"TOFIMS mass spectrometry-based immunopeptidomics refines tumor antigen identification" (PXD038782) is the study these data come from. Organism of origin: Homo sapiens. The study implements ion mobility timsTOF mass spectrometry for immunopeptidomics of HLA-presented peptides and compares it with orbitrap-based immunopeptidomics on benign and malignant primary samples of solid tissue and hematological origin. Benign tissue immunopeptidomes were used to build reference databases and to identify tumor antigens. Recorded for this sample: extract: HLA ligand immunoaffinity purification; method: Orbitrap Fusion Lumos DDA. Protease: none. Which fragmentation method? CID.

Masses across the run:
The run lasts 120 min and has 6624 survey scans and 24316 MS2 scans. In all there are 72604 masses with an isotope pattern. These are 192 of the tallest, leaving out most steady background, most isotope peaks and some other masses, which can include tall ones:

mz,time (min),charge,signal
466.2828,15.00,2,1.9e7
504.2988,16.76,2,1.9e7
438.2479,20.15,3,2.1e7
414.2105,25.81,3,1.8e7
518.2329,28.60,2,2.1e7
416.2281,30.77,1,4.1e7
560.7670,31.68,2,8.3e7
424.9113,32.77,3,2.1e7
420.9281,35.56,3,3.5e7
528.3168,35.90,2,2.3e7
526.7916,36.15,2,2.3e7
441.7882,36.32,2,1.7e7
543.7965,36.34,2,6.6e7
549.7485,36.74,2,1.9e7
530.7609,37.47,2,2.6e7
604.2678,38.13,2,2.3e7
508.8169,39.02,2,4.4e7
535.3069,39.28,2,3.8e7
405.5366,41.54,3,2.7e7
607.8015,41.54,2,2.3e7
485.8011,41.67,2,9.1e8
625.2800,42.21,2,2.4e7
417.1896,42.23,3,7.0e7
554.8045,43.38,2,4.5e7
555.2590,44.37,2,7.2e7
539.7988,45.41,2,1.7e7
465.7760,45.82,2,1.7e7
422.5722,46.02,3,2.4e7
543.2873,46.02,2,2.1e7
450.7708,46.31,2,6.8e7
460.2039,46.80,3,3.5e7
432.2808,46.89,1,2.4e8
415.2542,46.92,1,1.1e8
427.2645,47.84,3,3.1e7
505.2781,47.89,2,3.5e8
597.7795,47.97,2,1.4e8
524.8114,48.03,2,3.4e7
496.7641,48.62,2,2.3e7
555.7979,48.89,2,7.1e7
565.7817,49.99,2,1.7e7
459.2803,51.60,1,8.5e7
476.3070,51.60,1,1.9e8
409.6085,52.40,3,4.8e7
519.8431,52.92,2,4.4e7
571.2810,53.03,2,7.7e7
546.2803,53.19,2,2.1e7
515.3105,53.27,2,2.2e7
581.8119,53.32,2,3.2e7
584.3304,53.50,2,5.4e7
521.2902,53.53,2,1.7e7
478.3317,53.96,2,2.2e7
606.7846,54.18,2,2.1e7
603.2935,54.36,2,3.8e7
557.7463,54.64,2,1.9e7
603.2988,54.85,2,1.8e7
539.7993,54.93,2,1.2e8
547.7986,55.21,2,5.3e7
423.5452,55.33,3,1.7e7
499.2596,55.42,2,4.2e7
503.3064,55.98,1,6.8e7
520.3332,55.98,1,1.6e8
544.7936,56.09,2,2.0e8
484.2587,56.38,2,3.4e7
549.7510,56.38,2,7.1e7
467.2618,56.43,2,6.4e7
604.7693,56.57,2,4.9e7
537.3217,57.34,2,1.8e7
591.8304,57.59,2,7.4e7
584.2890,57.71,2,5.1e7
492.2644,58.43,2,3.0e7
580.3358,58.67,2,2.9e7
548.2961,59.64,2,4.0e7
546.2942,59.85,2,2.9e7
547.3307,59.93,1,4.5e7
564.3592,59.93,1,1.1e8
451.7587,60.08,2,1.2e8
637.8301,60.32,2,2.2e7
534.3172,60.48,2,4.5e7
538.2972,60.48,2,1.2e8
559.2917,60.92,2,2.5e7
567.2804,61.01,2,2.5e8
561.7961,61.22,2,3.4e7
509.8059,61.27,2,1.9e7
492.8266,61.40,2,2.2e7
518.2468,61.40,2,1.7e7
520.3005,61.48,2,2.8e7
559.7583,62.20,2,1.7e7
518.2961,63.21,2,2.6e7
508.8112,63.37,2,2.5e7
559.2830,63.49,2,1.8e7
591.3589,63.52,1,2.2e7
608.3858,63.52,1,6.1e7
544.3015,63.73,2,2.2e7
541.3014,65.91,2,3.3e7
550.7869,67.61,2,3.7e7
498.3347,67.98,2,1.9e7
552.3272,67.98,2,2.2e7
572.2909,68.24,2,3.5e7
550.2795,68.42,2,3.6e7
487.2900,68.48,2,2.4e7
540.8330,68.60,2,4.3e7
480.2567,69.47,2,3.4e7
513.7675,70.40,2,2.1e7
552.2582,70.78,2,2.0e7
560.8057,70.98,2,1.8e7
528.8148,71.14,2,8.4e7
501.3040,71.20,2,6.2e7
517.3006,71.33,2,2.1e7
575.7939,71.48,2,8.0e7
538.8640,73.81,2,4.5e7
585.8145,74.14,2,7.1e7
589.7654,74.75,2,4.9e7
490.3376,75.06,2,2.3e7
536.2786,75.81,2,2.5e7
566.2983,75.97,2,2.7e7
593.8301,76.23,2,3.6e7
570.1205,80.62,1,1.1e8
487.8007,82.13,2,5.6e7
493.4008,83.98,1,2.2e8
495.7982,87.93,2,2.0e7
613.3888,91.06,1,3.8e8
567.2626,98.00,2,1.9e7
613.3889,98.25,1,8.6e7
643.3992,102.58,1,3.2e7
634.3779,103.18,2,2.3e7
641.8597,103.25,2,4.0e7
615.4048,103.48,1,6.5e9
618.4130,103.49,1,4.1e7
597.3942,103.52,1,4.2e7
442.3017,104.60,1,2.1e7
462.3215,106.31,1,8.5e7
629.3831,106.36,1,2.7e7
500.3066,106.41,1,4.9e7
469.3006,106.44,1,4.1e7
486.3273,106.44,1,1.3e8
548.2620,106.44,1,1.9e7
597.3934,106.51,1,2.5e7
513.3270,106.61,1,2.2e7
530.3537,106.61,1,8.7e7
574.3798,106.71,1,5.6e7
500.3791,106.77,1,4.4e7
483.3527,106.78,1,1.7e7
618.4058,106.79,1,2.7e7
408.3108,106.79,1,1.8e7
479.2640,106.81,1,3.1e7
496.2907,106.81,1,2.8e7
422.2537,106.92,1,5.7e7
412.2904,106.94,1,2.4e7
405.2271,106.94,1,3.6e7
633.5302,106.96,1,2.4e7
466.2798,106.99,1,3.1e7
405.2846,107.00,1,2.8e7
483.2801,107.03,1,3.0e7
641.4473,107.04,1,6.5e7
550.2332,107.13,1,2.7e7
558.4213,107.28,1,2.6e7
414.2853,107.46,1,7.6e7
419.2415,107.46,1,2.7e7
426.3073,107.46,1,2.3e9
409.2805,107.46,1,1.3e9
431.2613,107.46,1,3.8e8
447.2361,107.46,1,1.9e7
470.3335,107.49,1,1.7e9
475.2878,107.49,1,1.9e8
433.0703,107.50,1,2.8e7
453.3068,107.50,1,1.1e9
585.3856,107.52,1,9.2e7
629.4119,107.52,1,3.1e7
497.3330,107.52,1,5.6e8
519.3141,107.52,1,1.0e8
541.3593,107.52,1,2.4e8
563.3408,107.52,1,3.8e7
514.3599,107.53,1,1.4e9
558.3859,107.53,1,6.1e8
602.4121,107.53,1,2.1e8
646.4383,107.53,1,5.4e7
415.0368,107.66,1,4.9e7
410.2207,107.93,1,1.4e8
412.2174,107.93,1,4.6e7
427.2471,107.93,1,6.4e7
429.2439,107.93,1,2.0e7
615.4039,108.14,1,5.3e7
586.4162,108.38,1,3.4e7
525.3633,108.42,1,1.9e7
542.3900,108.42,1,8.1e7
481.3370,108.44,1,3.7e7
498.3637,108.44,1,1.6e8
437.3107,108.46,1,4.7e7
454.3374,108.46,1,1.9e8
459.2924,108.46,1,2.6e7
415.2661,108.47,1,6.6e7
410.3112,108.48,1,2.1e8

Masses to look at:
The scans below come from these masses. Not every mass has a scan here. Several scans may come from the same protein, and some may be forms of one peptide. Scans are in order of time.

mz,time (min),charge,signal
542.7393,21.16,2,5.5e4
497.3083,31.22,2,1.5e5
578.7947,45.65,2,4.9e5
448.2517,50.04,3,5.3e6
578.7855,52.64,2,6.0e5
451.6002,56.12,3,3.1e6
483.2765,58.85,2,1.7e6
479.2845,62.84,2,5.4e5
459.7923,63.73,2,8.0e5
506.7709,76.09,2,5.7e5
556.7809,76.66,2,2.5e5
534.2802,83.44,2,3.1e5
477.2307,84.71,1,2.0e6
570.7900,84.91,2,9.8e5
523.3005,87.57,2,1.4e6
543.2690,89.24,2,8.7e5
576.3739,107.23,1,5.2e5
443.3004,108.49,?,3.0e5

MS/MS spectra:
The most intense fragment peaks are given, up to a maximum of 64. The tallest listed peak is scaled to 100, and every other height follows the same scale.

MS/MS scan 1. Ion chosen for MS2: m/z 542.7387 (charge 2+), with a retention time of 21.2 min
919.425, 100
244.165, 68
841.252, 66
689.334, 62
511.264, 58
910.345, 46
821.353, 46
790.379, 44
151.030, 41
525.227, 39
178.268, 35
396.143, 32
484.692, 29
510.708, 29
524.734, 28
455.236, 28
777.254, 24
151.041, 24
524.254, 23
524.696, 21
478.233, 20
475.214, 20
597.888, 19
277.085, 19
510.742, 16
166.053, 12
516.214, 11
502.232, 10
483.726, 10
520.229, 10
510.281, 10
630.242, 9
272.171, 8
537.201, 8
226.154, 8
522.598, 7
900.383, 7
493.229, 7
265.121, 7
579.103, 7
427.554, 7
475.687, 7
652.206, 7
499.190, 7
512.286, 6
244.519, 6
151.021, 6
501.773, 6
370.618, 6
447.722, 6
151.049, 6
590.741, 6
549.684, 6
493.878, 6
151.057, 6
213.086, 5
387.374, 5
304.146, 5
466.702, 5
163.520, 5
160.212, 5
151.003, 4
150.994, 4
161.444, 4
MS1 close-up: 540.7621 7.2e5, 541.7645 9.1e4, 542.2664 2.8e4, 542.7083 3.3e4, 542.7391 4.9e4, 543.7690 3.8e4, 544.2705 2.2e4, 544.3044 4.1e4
Sequence: SPNRSFTEM(+15.99) (0.80)
Source protein: Phospholipase A-2-activating protein (PLAA, Q9Y263), if the peptide is right
Identified fragments:
- 166.053: y1
- 277.085: y2-18
- 396.143: y3
- 455.236: b4
- 510.742: precursor-64^2
- 524.254: b5-18
- 630.242: y5
- 689.334: b6
- 790.379: b7
- 900.383: y7
- 919.425: b8

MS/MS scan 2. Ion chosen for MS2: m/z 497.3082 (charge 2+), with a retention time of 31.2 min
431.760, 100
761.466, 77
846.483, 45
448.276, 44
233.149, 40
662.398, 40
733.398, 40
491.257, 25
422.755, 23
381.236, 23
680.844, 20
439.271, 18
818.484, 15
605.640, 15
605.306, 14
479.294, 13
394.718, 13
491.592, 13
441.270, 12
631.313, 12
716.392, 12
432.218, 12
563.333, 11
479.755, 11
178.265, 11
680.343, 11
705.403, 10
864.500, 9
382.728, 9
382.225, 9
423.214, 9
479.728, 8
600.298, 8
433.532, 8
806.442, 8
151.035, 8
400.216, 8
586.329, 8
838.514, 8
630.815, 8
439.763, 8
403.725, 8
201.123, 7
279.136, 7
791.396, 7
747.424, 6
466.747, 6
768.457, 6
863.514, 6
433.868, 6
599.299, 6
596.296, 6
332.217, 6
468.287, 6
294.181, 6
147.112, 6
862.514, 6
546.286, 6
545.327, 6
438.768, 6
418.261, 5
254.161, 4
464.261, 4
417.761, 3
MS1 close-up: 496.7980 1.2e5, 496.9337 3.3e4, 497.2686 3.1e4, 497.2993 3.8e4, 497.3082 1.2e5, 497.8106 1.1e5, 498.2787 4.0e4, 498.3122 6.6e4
Sequence: KPTHVVVTL (0.99)
Source protein: Protein RRP5 homolog (PDCD11, Q14690)
Identified fragments:
- 233.149: y2
- 332.217: y3
- 381.236: b7^2
- 422.755: b8-18^2
- 431.760: b8^2
- 464.261: b4
- 563.333: b5
- 662.398: b6
- 761.466: b7
- 768.457: y7
- 862.514: b8
- 863.514: b8 iso1

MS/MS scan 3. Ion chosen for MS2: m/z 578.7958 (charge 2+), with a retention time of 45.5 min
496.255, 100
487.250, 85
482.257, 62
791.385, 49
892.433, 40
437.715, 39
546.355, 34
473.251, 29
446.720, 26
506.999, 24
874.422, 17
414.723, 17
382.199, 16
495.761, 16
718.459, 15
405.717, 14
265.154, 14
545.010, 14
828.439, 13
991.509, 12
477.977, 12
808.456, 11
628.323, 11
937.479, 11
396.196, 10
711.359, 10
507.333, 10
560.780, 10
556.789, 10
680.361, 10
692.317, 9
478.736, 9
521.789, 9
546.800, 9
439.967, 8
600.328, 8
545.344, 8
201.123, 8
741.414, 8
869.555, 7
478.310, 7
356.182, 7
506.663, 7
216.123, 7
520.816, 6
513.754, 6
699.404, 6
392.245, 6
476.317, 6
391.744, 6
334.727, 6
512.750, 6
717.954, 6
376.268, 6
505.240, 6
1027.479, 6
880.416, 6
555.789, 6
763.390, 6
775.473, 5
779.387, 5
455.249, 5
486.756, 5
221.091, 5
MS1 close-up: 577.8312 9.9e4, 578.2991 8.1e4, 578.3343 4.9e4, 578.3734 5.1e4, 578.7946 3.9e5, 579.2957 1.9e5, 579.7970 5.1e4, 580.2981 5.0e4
Sequence: YPRM(+15.99)QVTVF (0.90)
Source protein: Probable bifunctional dTTP/UTP pyrophosphatase/methyltransferase protein (ASMTL, O95671)
Identified fragments:
- 201.123: int VT
- 265.154: y2
- 396.196: b6^2
- 437.715: b7-18^2
- 446.720: b7^2
- 487.250: b8-18^2
- 496.255: b8^2
- 628.323: b5-64
- 692.317: b5
- 763.390: a6
- 791.385: b6
- 828.439: b7-64
- 874.422: b7-18
- 892.433: b7
- 991.509: b8

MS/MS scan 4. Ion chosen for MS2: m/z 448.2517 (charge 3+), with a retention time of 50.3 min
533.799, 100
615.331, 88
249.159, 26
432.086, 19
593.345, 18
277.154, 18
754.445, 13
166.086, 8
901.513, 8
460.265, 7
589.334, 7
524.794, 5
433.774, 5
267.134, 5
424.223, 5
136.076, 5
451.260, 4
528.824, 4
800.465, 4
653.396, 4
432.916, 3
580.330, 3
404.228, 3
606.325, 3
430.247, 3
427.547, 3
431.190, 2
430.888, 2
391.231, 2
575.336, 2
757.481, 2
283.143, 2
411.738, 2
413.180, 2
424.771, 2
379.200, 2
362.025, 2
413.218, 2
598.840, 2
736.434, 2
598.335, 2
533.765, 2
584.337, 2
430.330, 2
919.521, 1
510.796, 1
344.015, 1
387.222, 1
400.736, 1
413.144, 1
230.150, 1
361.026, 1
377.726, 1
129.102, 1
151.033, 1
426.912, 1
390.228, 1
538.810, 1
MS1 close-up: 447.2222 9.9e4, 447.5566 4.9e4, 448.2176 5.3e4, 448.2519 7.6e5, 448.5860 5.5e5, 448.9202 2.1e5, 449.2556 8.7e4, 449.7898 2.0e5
Sequence: IYFPKKEAVTF (0.99)
Source protein: Phospholipase A-2-activating protein (PLAA, Q9Y263)
Identified fragments:
- 136.076: imm(Y)
- 166.086: y1
- 249.159: a2
- 267.134: y2
- 277.154: b2
- 411.738: y7^2
- 424.223: b3
- 451.260: y8-18^2
- 460.265: y8^2
- 524.794: y9-18^2
- 533.799: y9^2
- 538.810: b9^2
- 580.330: b10-18^2
- 589.334: b10^2
- 606.325: y10-18^2
- 615.331: y10^2
- 653.396: int PKKEAV
- 901.513: y8-18
- 919.521: y8

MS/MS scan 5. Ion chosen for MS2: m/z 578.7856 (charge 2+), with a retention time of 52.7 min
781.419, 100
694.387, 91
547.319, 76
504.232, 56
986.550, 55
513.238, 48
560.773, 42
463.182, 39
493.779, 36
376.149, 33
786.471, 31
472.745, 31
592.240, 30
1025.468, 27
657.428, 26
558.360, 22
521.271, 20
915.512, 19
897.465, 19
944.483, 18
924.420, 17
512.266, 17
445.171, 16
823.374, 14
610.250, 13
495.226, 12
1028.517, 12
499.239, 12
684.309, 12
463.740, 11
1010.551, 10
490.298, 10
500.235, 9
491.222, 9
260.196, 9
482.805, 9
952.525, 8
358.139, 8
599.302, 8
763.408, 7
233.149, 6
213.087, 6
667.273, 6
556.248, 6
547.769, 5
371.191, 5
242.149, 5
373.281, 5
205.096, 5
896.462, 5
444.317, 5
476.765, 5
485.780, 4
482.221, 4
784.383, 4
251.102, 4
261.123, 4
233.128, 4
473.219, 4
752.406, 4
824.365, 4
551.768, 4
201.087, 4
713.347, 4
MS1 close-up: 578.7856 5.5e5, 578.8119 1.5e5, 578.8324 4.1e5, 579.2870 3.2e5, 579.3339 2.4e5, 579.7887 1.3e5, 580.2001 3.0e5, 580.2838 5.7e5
Sequence: DPYSFGRTTI (0.99)
Source protein: Mechanosensitive cation channel TMEM63A (TMEM63A, O94886)
Identified fragments:
- 205.096: int FG
- 213.087: b2
- 233.128: int PY-28
- 233.149: y2
- 251.102: int YS
- 261.123: int PY
- 358.139: b3-18
- 376.149: b3
- 445.171: b4-18
- 463.182: b4
- 463.740: y8-18^2
- 472.745: y8^2
- 490.298: y4
- 495.226: int PYSF
- 504.232: b9-18^2
- 512.266: y9-18^2
- 513.238: b9^2
- 521.271: y9^2
- 547.319: y5
- 592.240: b5-18
- 610.250: b5
- 667.273: b6
- 694.387: y6
- 763.408: y7-18
- 781.419: y7
- 823.374: b7
- 924.420: b8
- 944.483: y8
- 1025.468: b9
Further peaks fit a co-eluting peptide: AVAEEVNAILK, charge 2, m/z 578.83; its peaks: b3 242.149, y2 260.196, b4 371.191, y3 373.281, y4 444.317, b5 500.235, y5 558.360, b6 599.302, y6 657.428, b7 713.347, b8 784.383, y7 786.471, b9 897.465, y8 915.512, y9 986.550, b10 1010.551

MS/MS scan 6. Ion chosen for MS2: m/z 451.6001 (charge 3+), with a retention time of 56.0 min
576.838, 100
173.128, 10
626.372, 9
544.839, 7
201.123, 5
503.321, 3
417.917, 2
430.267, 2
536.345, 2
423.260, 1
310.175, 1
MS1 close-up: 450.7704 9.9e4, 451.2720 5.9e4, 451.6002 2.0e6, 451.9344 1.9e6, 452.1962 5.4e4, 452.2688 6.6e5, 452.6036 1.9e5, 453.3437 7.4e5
Sequence: TVM(+15.99)ELVKIIYK (0.99)
Source protein: Endoribonuclease LACTB2 (LACTB2, Q53H82)
Identified fragments:
- 173.128: a2
- 201.123: b2
- 310.175: y2
- 417.917: y10^3
- 423.260: y3
- 430.267: precursor-64^3
- 503.321: y8^2
- 536.345: y4
- 544.839: y9-64^2
- 576.838: y9^2
- 626.372: y10^2

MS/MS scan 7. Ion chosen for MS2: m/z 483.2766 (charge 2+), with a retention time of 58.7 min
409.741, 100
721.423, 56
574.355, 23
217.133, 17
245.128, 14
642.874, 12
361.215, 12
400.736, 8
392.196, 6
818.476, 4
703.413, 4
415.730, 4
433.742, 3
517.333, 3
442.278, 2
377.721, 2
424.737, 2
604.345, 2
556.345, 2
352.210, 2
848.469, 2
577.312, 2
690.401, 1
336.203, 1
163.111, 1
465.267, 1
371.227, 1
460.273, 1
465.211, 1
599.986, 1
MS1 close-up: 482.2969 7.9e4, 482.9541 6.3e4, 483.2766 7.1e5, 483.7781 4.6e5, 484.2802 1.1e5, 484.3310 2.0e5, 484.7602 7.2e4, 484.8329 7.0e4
Sequence: FPFGKIGTV (0.99)
Source protein: Protein RRP5 homolog (PDCD11, Q14690)
Identified fragments:
- 217.133: a2
- 245.128: b2
- 352.210: y7-18^2
- 361.215: y7^2
- 371.227: y4-18
- 392.196: b3
- 400.736: y8-18^2
- 409.741: y8^2
- 415.730: b8-18^2
- 424.737: b8^2
- 517.333: y5
- 556.345: y6-18
- 574.355: y6
- 577.312: b5
- 690.401: b6
- 703.413: y7-18
- 721.423: y7
- 818.476: y8
- 848.469: b8

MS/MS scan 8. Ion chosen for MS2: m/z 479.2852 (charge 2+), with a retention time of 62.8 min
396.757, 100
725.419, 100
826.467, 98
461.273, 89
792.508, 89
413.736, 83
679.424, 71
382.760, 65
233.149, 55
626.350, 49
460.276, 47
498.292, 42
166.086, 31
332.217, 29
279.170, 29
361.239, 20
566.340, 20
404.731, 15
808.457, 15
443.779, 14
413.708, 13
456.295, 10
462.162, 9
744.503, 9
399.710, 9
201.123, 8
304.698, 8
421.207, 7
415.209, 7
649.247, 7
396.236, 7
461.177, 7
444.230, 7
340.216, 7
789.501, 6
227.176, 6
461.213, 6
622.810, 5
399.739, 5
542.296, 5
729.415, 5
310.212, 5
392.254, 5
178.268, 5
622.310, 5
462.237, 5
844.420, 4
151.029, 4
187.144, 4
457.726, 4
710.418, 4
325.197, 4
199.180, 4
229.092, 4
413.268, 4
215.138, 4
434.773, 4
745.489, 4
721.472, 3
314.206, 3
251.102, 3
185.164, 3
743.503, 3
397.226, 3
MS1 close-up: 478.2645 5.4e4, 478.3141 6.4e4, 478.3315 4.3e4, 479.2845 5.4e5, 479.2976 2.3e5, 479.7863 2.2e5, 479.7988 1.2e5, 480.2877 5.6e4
Sequence: LPTSVQVTI (0.99)
Source protein: Protein-lysine N-methyltransferase SMYD4 (SMYD4, Q8IYR2)
Identified fragments:
- 215.138: y2-18
- 233.149: y2
- 314.206: y3-18
- 332.217: y3
- 460.276: y4
- 498.292: b5
- 626.350: b6
- 725.419: b7
- 729.415: y7-18
- 808.457: b8-18
- 826.467: b8
Further peaks fit a co-eluting peptide: APARGLLLF, charge 2, m/z 479.30; its peaks: y1 166.086, y2 279.170, y3 392.254, b4 396.236, b6 566.340, b7 679.424, y7 789.501, b8 792.508

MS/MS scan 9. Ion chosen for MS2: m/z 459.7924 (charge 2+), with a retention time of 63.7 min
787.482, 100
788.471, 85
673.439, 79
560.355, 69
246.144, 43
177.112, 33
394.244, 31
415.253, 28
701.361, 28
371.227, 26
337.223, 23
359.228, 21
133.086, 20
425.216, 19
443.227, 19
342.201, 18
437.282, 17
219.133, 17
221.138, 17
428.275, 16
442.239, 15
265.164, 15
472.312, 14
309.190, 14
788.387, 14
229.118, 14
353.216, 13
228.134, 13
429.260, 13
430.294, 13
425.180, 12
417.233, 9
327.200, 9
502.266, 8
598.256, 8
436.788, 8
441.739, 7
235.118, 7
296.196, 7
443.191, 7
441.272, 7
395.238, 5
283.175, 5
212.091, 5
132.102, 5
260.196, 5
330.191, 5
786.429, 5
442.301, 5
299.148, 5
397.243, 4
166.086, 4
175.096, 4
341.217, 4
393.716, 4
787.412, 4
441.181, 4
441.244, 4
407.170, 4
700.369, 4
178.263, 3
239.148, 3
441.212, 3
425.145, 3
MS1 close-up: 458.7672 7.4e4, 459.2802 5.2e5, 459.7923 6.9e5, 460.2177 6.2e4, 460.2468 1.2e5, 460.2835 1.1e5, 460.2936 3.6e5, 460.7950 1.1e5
Sequence: HPLVILNI (0.99)
Source protein: COP9 signalosome complex subunit 6 (COPS6, Q7L5N1)
Identified fragments:
- 132.102: y1
- 228.134: y2-18
- 229.118: y2-17
- 235.118: b2
- 246.144: y2
- 330.191: b3-18
- 337.223: b6^2
- 341.217: y3-18
- 342.201: y3-17
- 359.228: y3
- 394.244: b7^2
- 429.260: b4-18
- 472.312: y4
- 560.355: b5
- 673.439: b6
- 787.482: b7

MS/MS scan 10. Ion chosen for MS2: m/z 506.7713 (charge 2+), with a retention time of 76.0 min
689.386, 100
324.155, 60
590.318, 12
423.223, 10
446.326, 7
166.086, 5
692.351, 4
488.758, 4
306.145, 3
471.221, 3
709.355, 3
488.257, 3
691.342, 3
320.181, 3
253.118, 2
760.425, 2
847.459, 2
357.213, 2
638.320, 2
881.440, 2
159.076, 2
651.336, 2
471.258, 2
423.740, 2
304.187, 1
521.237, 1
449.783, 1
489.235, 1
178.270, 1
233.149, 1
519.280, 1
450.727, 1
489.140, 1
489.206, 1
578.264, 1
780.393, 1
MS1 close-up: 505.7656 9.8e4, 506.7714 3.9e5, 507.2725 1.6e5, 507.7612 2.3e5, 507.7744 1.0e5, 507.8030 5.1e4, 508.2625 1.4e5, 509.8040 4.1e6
Sequence: IYELAVASF (0.99)
Source protein: Cytochrome c oxidase subunit 7A2, mitochondrial (COX7A2, P14406)
Identified fragments:
- 159.076: int AS
- 166.086: y1
- 253.118: y2
- 306.145: y3-18
- 324.155: y3
- 423.223: y4
- 519.280: b4
- 590.318: b5
- 689.386: b6
- 760.425: b7
- 847.459: b8
- 881.440: y8-18

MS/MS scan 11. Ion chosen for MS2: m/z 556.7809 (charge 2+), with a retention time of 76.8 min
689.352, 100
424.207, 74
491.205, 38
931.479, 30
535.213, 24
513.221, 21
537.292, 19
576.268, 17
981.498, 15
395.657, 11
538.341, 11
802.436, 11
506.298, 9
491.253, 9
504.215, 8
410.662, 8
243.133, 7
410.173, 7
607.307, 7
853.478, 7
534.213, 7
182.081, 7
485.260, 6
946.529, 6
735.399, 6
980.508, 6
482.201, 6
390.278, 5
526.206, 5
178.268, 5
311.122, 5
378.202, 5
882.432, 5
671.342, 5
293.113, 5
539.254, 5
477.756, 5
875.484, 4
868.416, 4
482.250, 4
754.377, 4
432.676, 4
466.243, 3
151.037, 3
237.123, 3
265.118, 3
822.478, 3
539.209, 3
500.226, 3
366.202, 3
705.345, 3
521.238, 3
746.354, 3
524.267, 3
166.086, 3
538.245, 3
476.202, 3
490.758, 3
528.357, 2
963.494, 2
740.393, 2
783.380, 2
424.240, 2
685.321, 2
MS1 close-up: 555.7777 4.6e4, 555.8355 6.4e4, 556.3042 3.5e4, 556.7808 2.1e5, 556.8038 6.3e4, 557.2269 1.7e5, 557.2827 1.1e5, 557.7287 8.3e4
Sequence: TVM(+15.99)DLLLEY (0.99)
Source protein: 2'-5'-oligoadenylate synthase-like protein (OASL, Q15646)
Identified fragments:
- 182.081: y1
- 243.133: int LE
- 293.113: y2-18
- 311.122: y2
- 424.207: y3
- 537.292: y4
- 576.268: b5
- 671.342: b6-18
- 689.352: b6
- 802.436: b7
- 931.479: b8

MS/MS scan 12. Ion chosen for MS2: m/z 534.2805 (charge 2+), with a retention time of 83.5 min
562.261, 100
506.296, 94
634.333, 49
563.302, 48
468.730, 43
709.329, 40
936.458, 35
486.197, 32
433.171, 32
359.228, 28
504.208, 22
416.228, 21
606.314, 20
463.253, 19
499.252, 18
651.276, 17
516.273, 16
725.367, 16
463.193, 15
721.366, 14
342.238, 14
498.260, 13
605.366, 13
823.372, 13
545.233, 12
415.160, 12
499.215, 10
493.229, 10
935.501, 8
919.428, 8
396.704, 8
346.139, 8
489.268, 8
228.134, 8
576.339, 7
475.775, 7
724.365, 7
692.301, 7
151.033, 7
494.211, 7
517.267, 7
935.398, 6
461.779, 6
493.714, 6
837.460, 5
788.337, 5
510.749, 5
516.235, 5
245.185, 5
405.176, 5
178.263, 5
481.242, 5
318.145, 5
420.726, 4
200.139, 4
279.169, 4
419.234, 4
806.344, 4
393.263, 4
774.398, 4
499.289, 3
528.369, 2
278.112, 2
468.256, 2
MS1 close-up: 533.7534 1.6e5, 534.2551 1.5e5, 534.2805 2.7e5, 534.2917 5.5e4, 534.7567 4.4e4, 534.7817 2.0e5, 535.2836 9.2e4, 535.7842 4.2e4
Sequence: NYNAVFNLL (0.99)
Source protein: Protein-lysine N-methyltransferase SMYD4 (SMYD4, Q8IYR2)
Identified fragments:
- 245.185: y2
- 278.112: b2
- 359.228: y3
- 463.193: b4
- 489.268: y4-17
- 506.296: y4
- 545.233: b5-17
- 562.261: b5
- 605.366: y5
- 692.301: b6-17
- 709.329: b6
- 806.344: b7-17
- 823.372: b7
- 919.428: b8-17
- 936.458: b8
Further peaks fit a co-eluting peptide: SYIELPAYL, charge 2, m/z 534.78; its peaks: y4 463.253, b4 493.229, y5 576.339, b5 606.314, b7 774.398

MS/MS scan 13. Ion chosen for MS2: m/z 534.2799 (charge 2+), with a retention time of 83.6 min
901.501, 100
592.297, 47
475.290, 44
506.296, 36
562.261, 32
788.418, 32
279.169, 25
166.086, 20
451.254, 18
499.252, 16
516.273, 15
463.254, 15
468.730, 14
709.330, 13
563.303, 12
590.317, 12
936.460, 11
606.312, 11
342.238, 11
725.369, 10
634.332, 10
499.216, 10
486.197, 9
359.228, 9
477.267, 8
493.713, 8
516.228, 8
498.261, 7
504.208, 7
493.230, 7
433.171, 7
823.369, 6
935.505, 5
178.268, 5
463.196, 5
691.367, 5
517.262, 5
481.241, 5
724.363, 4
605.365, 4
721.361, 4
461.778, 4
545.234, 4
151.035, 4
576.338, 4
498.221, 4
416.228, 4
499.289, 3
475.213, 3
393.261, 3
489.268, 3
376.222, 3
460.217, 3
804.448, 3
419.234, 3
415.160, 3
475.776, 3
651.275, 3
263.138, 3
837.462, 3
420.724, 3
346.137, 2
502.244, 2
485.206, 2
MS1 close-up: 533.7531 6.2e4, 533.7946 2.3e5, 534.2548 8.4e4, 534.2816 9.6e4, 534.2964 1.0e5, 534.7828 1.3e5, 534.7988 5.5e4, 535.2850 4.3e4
Same precursor as scan 12 and at about the same time. The peaks in common include that scan's b4, b5, b6, b7, b8, y3, y4 and y5.
Sequence: NYNAVFNLL (0.99)
Source protein: Protein-lysine N-methyltransferase SMYD4 (SMYD4, Q8IYR2)
Identified fragments:
- 359.228: y3
- 463.196: b4
- 489.268: y4-17
- 506.296: y4
- 545.234: b5-17
- 562.261: b5
- 605.365: y5
- 709.330: b6
- 823.369: b7
- 936.460: b8
Further peaks fit a co-eluting peptide: VYLTDPVLF, charge 2, m/z 533.79; its peaks: y1 166.086, b2 263.138, y2 279.169, b3 376.222, y4 475.290, b4 477.267, y5 590.317, b5 592.297, y6 691.367, b7 788.418, y7 804.448, b8 901.501

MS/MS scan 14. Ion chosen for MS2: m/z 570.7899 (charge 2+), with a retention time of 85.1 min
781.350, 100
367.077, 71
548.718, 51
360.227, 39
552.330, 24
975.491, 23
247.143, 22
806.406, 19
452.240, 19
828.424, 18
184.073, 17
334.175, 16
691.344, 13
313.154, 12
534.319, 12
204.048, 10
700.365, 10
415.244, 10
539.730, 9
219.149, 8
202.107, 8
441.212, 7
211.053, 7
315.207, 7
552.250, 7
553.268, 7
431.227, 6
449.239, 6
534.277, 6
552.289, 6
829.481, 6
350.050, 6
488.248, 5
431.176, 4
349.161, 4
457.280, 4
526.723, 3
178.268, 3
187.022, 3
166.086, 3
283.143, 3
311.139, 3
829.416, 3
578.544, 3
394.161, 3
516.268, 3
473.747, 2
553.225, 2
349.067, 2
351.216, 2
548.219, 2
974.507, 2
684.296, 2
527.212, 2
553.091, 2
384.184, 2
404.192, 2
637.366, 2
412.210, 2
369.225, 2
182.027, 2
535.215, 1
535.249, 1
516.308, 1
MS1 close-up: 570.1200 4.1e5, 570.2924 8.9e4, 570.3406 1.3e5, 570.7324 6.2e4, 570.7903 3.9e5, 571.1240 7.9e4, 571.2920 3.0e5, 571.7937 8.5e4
Sequence: VFLPDQGAFF (0.99)
Source protein: Mechanosensitive cation channel TMEM63A (TMEM63A, O94886)
Identified fragments:
- 166.086: y1
- 219.149: a2
- 247.143: b2
- 313.154: y2
- 360.227: b3
- 404.192: int QGAF
- 441.212: y4
- 457.280: b4
- 684.296: y6
- 700.365: b6
- 781.350: y7
- 828.424: b8
- 975.491: b9

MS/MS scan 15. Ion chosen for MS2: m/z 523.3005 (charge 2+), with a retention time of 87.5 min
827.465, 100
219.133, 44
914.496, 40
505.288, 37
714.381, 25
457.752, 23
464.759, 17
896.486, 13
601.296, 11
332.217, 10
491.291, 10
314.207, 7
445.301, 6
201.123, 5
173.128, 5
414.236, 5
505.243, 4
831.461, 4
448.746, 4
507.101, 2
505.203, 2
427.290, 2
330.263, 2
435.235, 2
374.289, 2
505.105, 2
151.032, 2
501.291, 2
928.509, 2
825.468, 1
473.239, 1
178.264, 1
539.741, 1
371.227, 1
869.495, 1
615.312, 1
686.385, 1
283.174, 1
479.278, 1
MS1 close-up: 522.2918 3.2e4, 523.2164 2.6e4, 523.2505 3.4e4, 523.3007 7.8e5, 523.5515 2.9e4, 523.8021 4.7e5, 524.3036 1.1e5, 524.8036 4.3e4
Sequence: VPFEQILSL (0.95)
Source protein: Calcium and integrin-binding protein 1 (CIB1, Q99828)
Identified fragments:
- 201.123: y2-18
- 219.133: y2
- 314.207: y3-18
- 332.217: y3
- 427.290: y4-18
- 445.301: y4
- 473.239: b4
- 601.296: b5
- 615.312: int PFEQI
- 686.385: a6
- 714.381: b6
- 827.465: b7
- 831.461: y7-18
- 896.486: b8-18
- 914.496: b8
- 928.509: y8-18

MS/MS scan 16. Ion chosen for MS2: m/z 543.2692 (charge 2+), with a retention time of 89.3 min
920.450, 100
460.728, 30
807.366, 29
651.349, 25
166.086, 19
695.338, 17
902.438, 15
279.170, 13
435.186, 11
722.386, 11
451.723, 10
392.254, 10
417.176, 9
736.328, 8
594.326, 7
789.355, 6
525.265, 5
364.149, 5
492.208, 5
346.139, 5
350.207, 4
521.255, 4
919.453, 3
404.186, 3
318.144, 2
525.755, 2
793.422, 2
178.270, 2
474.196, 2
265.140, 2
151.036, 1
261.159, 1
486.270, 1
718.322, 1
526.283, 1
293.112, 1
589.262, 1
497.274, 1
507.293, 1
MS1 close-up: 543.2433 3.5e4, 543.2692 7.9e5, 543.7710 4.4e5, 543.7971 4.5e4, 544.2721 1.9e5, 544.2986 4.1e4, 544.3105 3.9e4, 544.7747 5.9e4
Sequence: EYAAGPFALF (0.99)
Source protein: NADH-ubiquinone oxidoreductase chain 1 (MT-ND1, P03886)
Identified fragments:
- 166.086: y1
- 261.159: y2-18
- 279.170: y2
- 293.112: b2
- 346.139: b3-18
- 350.207: y3
- 364.149: b3
- 417.176: b4-18
- 435.186: b4
- 474.196: b5-18
- 492.208: b5
- 497.274: y4
- 589.262: b6
- 594.326: y5
- 651.349: y6
- 718.322: b7-18
- 722.386: y7
- 736.328: b7
- 789.355: b8-18
- 793.422: y8
- 807.366: b8
- 902.438: b9-18
- 920.450: b9

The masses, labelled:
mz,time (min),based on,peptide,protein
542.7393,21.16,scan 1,SPNRSFTEM(+15.99) (uncertain),"PLAA, if the peptide is right"
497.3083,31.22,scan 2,KPTHVVVTL,PDCD11
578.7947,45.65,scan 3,YPRM(+15.99)QVTVF,ASMTL
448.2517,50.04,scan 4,IYFPKKEAVTF,PLAA
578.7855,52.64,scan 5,DPYSFGRTTI,TMEM63A
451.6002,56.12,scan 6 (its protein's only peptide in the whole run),TVM(+15.99)ELVKIIYK,LACTB2 (rests on one peptide)
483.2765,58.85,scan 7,FPFGKIGTV,PDCD11
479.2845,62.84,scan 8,LPTSVQVTI,SMYD4
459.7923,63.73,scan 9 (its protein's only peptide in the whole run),HPLVILNI,COPS6 (rests on one peptide)
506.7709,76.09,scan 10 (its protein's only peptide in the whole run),IYELAVASF,COX7A2 (rests on one peptide)
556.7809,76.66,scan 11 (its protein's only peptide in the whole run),TVM(+15.99)DLLLEY,OASL (rests on one peptide)
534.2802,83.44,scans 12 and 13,NYNAVFNLL,SMYD4
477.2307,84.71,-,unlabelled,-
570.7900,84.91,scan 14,VFLPDQGAFF,TMEM63A
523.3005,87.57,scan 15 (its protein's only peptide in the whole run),VPFEQILSL,CIB1 (rests on one peptide)
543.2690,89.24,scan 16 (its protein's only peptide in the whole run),EYAAGPFALF,MT-ND1 (rests on one peptide)
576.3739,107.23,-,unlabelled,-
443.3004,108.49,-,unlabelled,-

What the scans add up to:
- Scans 2 and 7: 2 peptides of Protein RRP5 homolog (PDCD11, Q14690). These scans cover residues 1047-1055 and 1250-1258 of its 1871 residues.
- Scans 5 and 14: 2 peptides of Mechanosensitive cation channel TMEM63A (TMEM63A, O94886). These scans cover residues 174-183 and 547-556 of its 807 residues.
- Scans 8, 12 and 13: 2 peptides of Protein-lysine N-methyltransferase SMYD4 (SMYD4, Q8IYR2). These scans cover residues 19-27 and 421-429 of its 804 residues.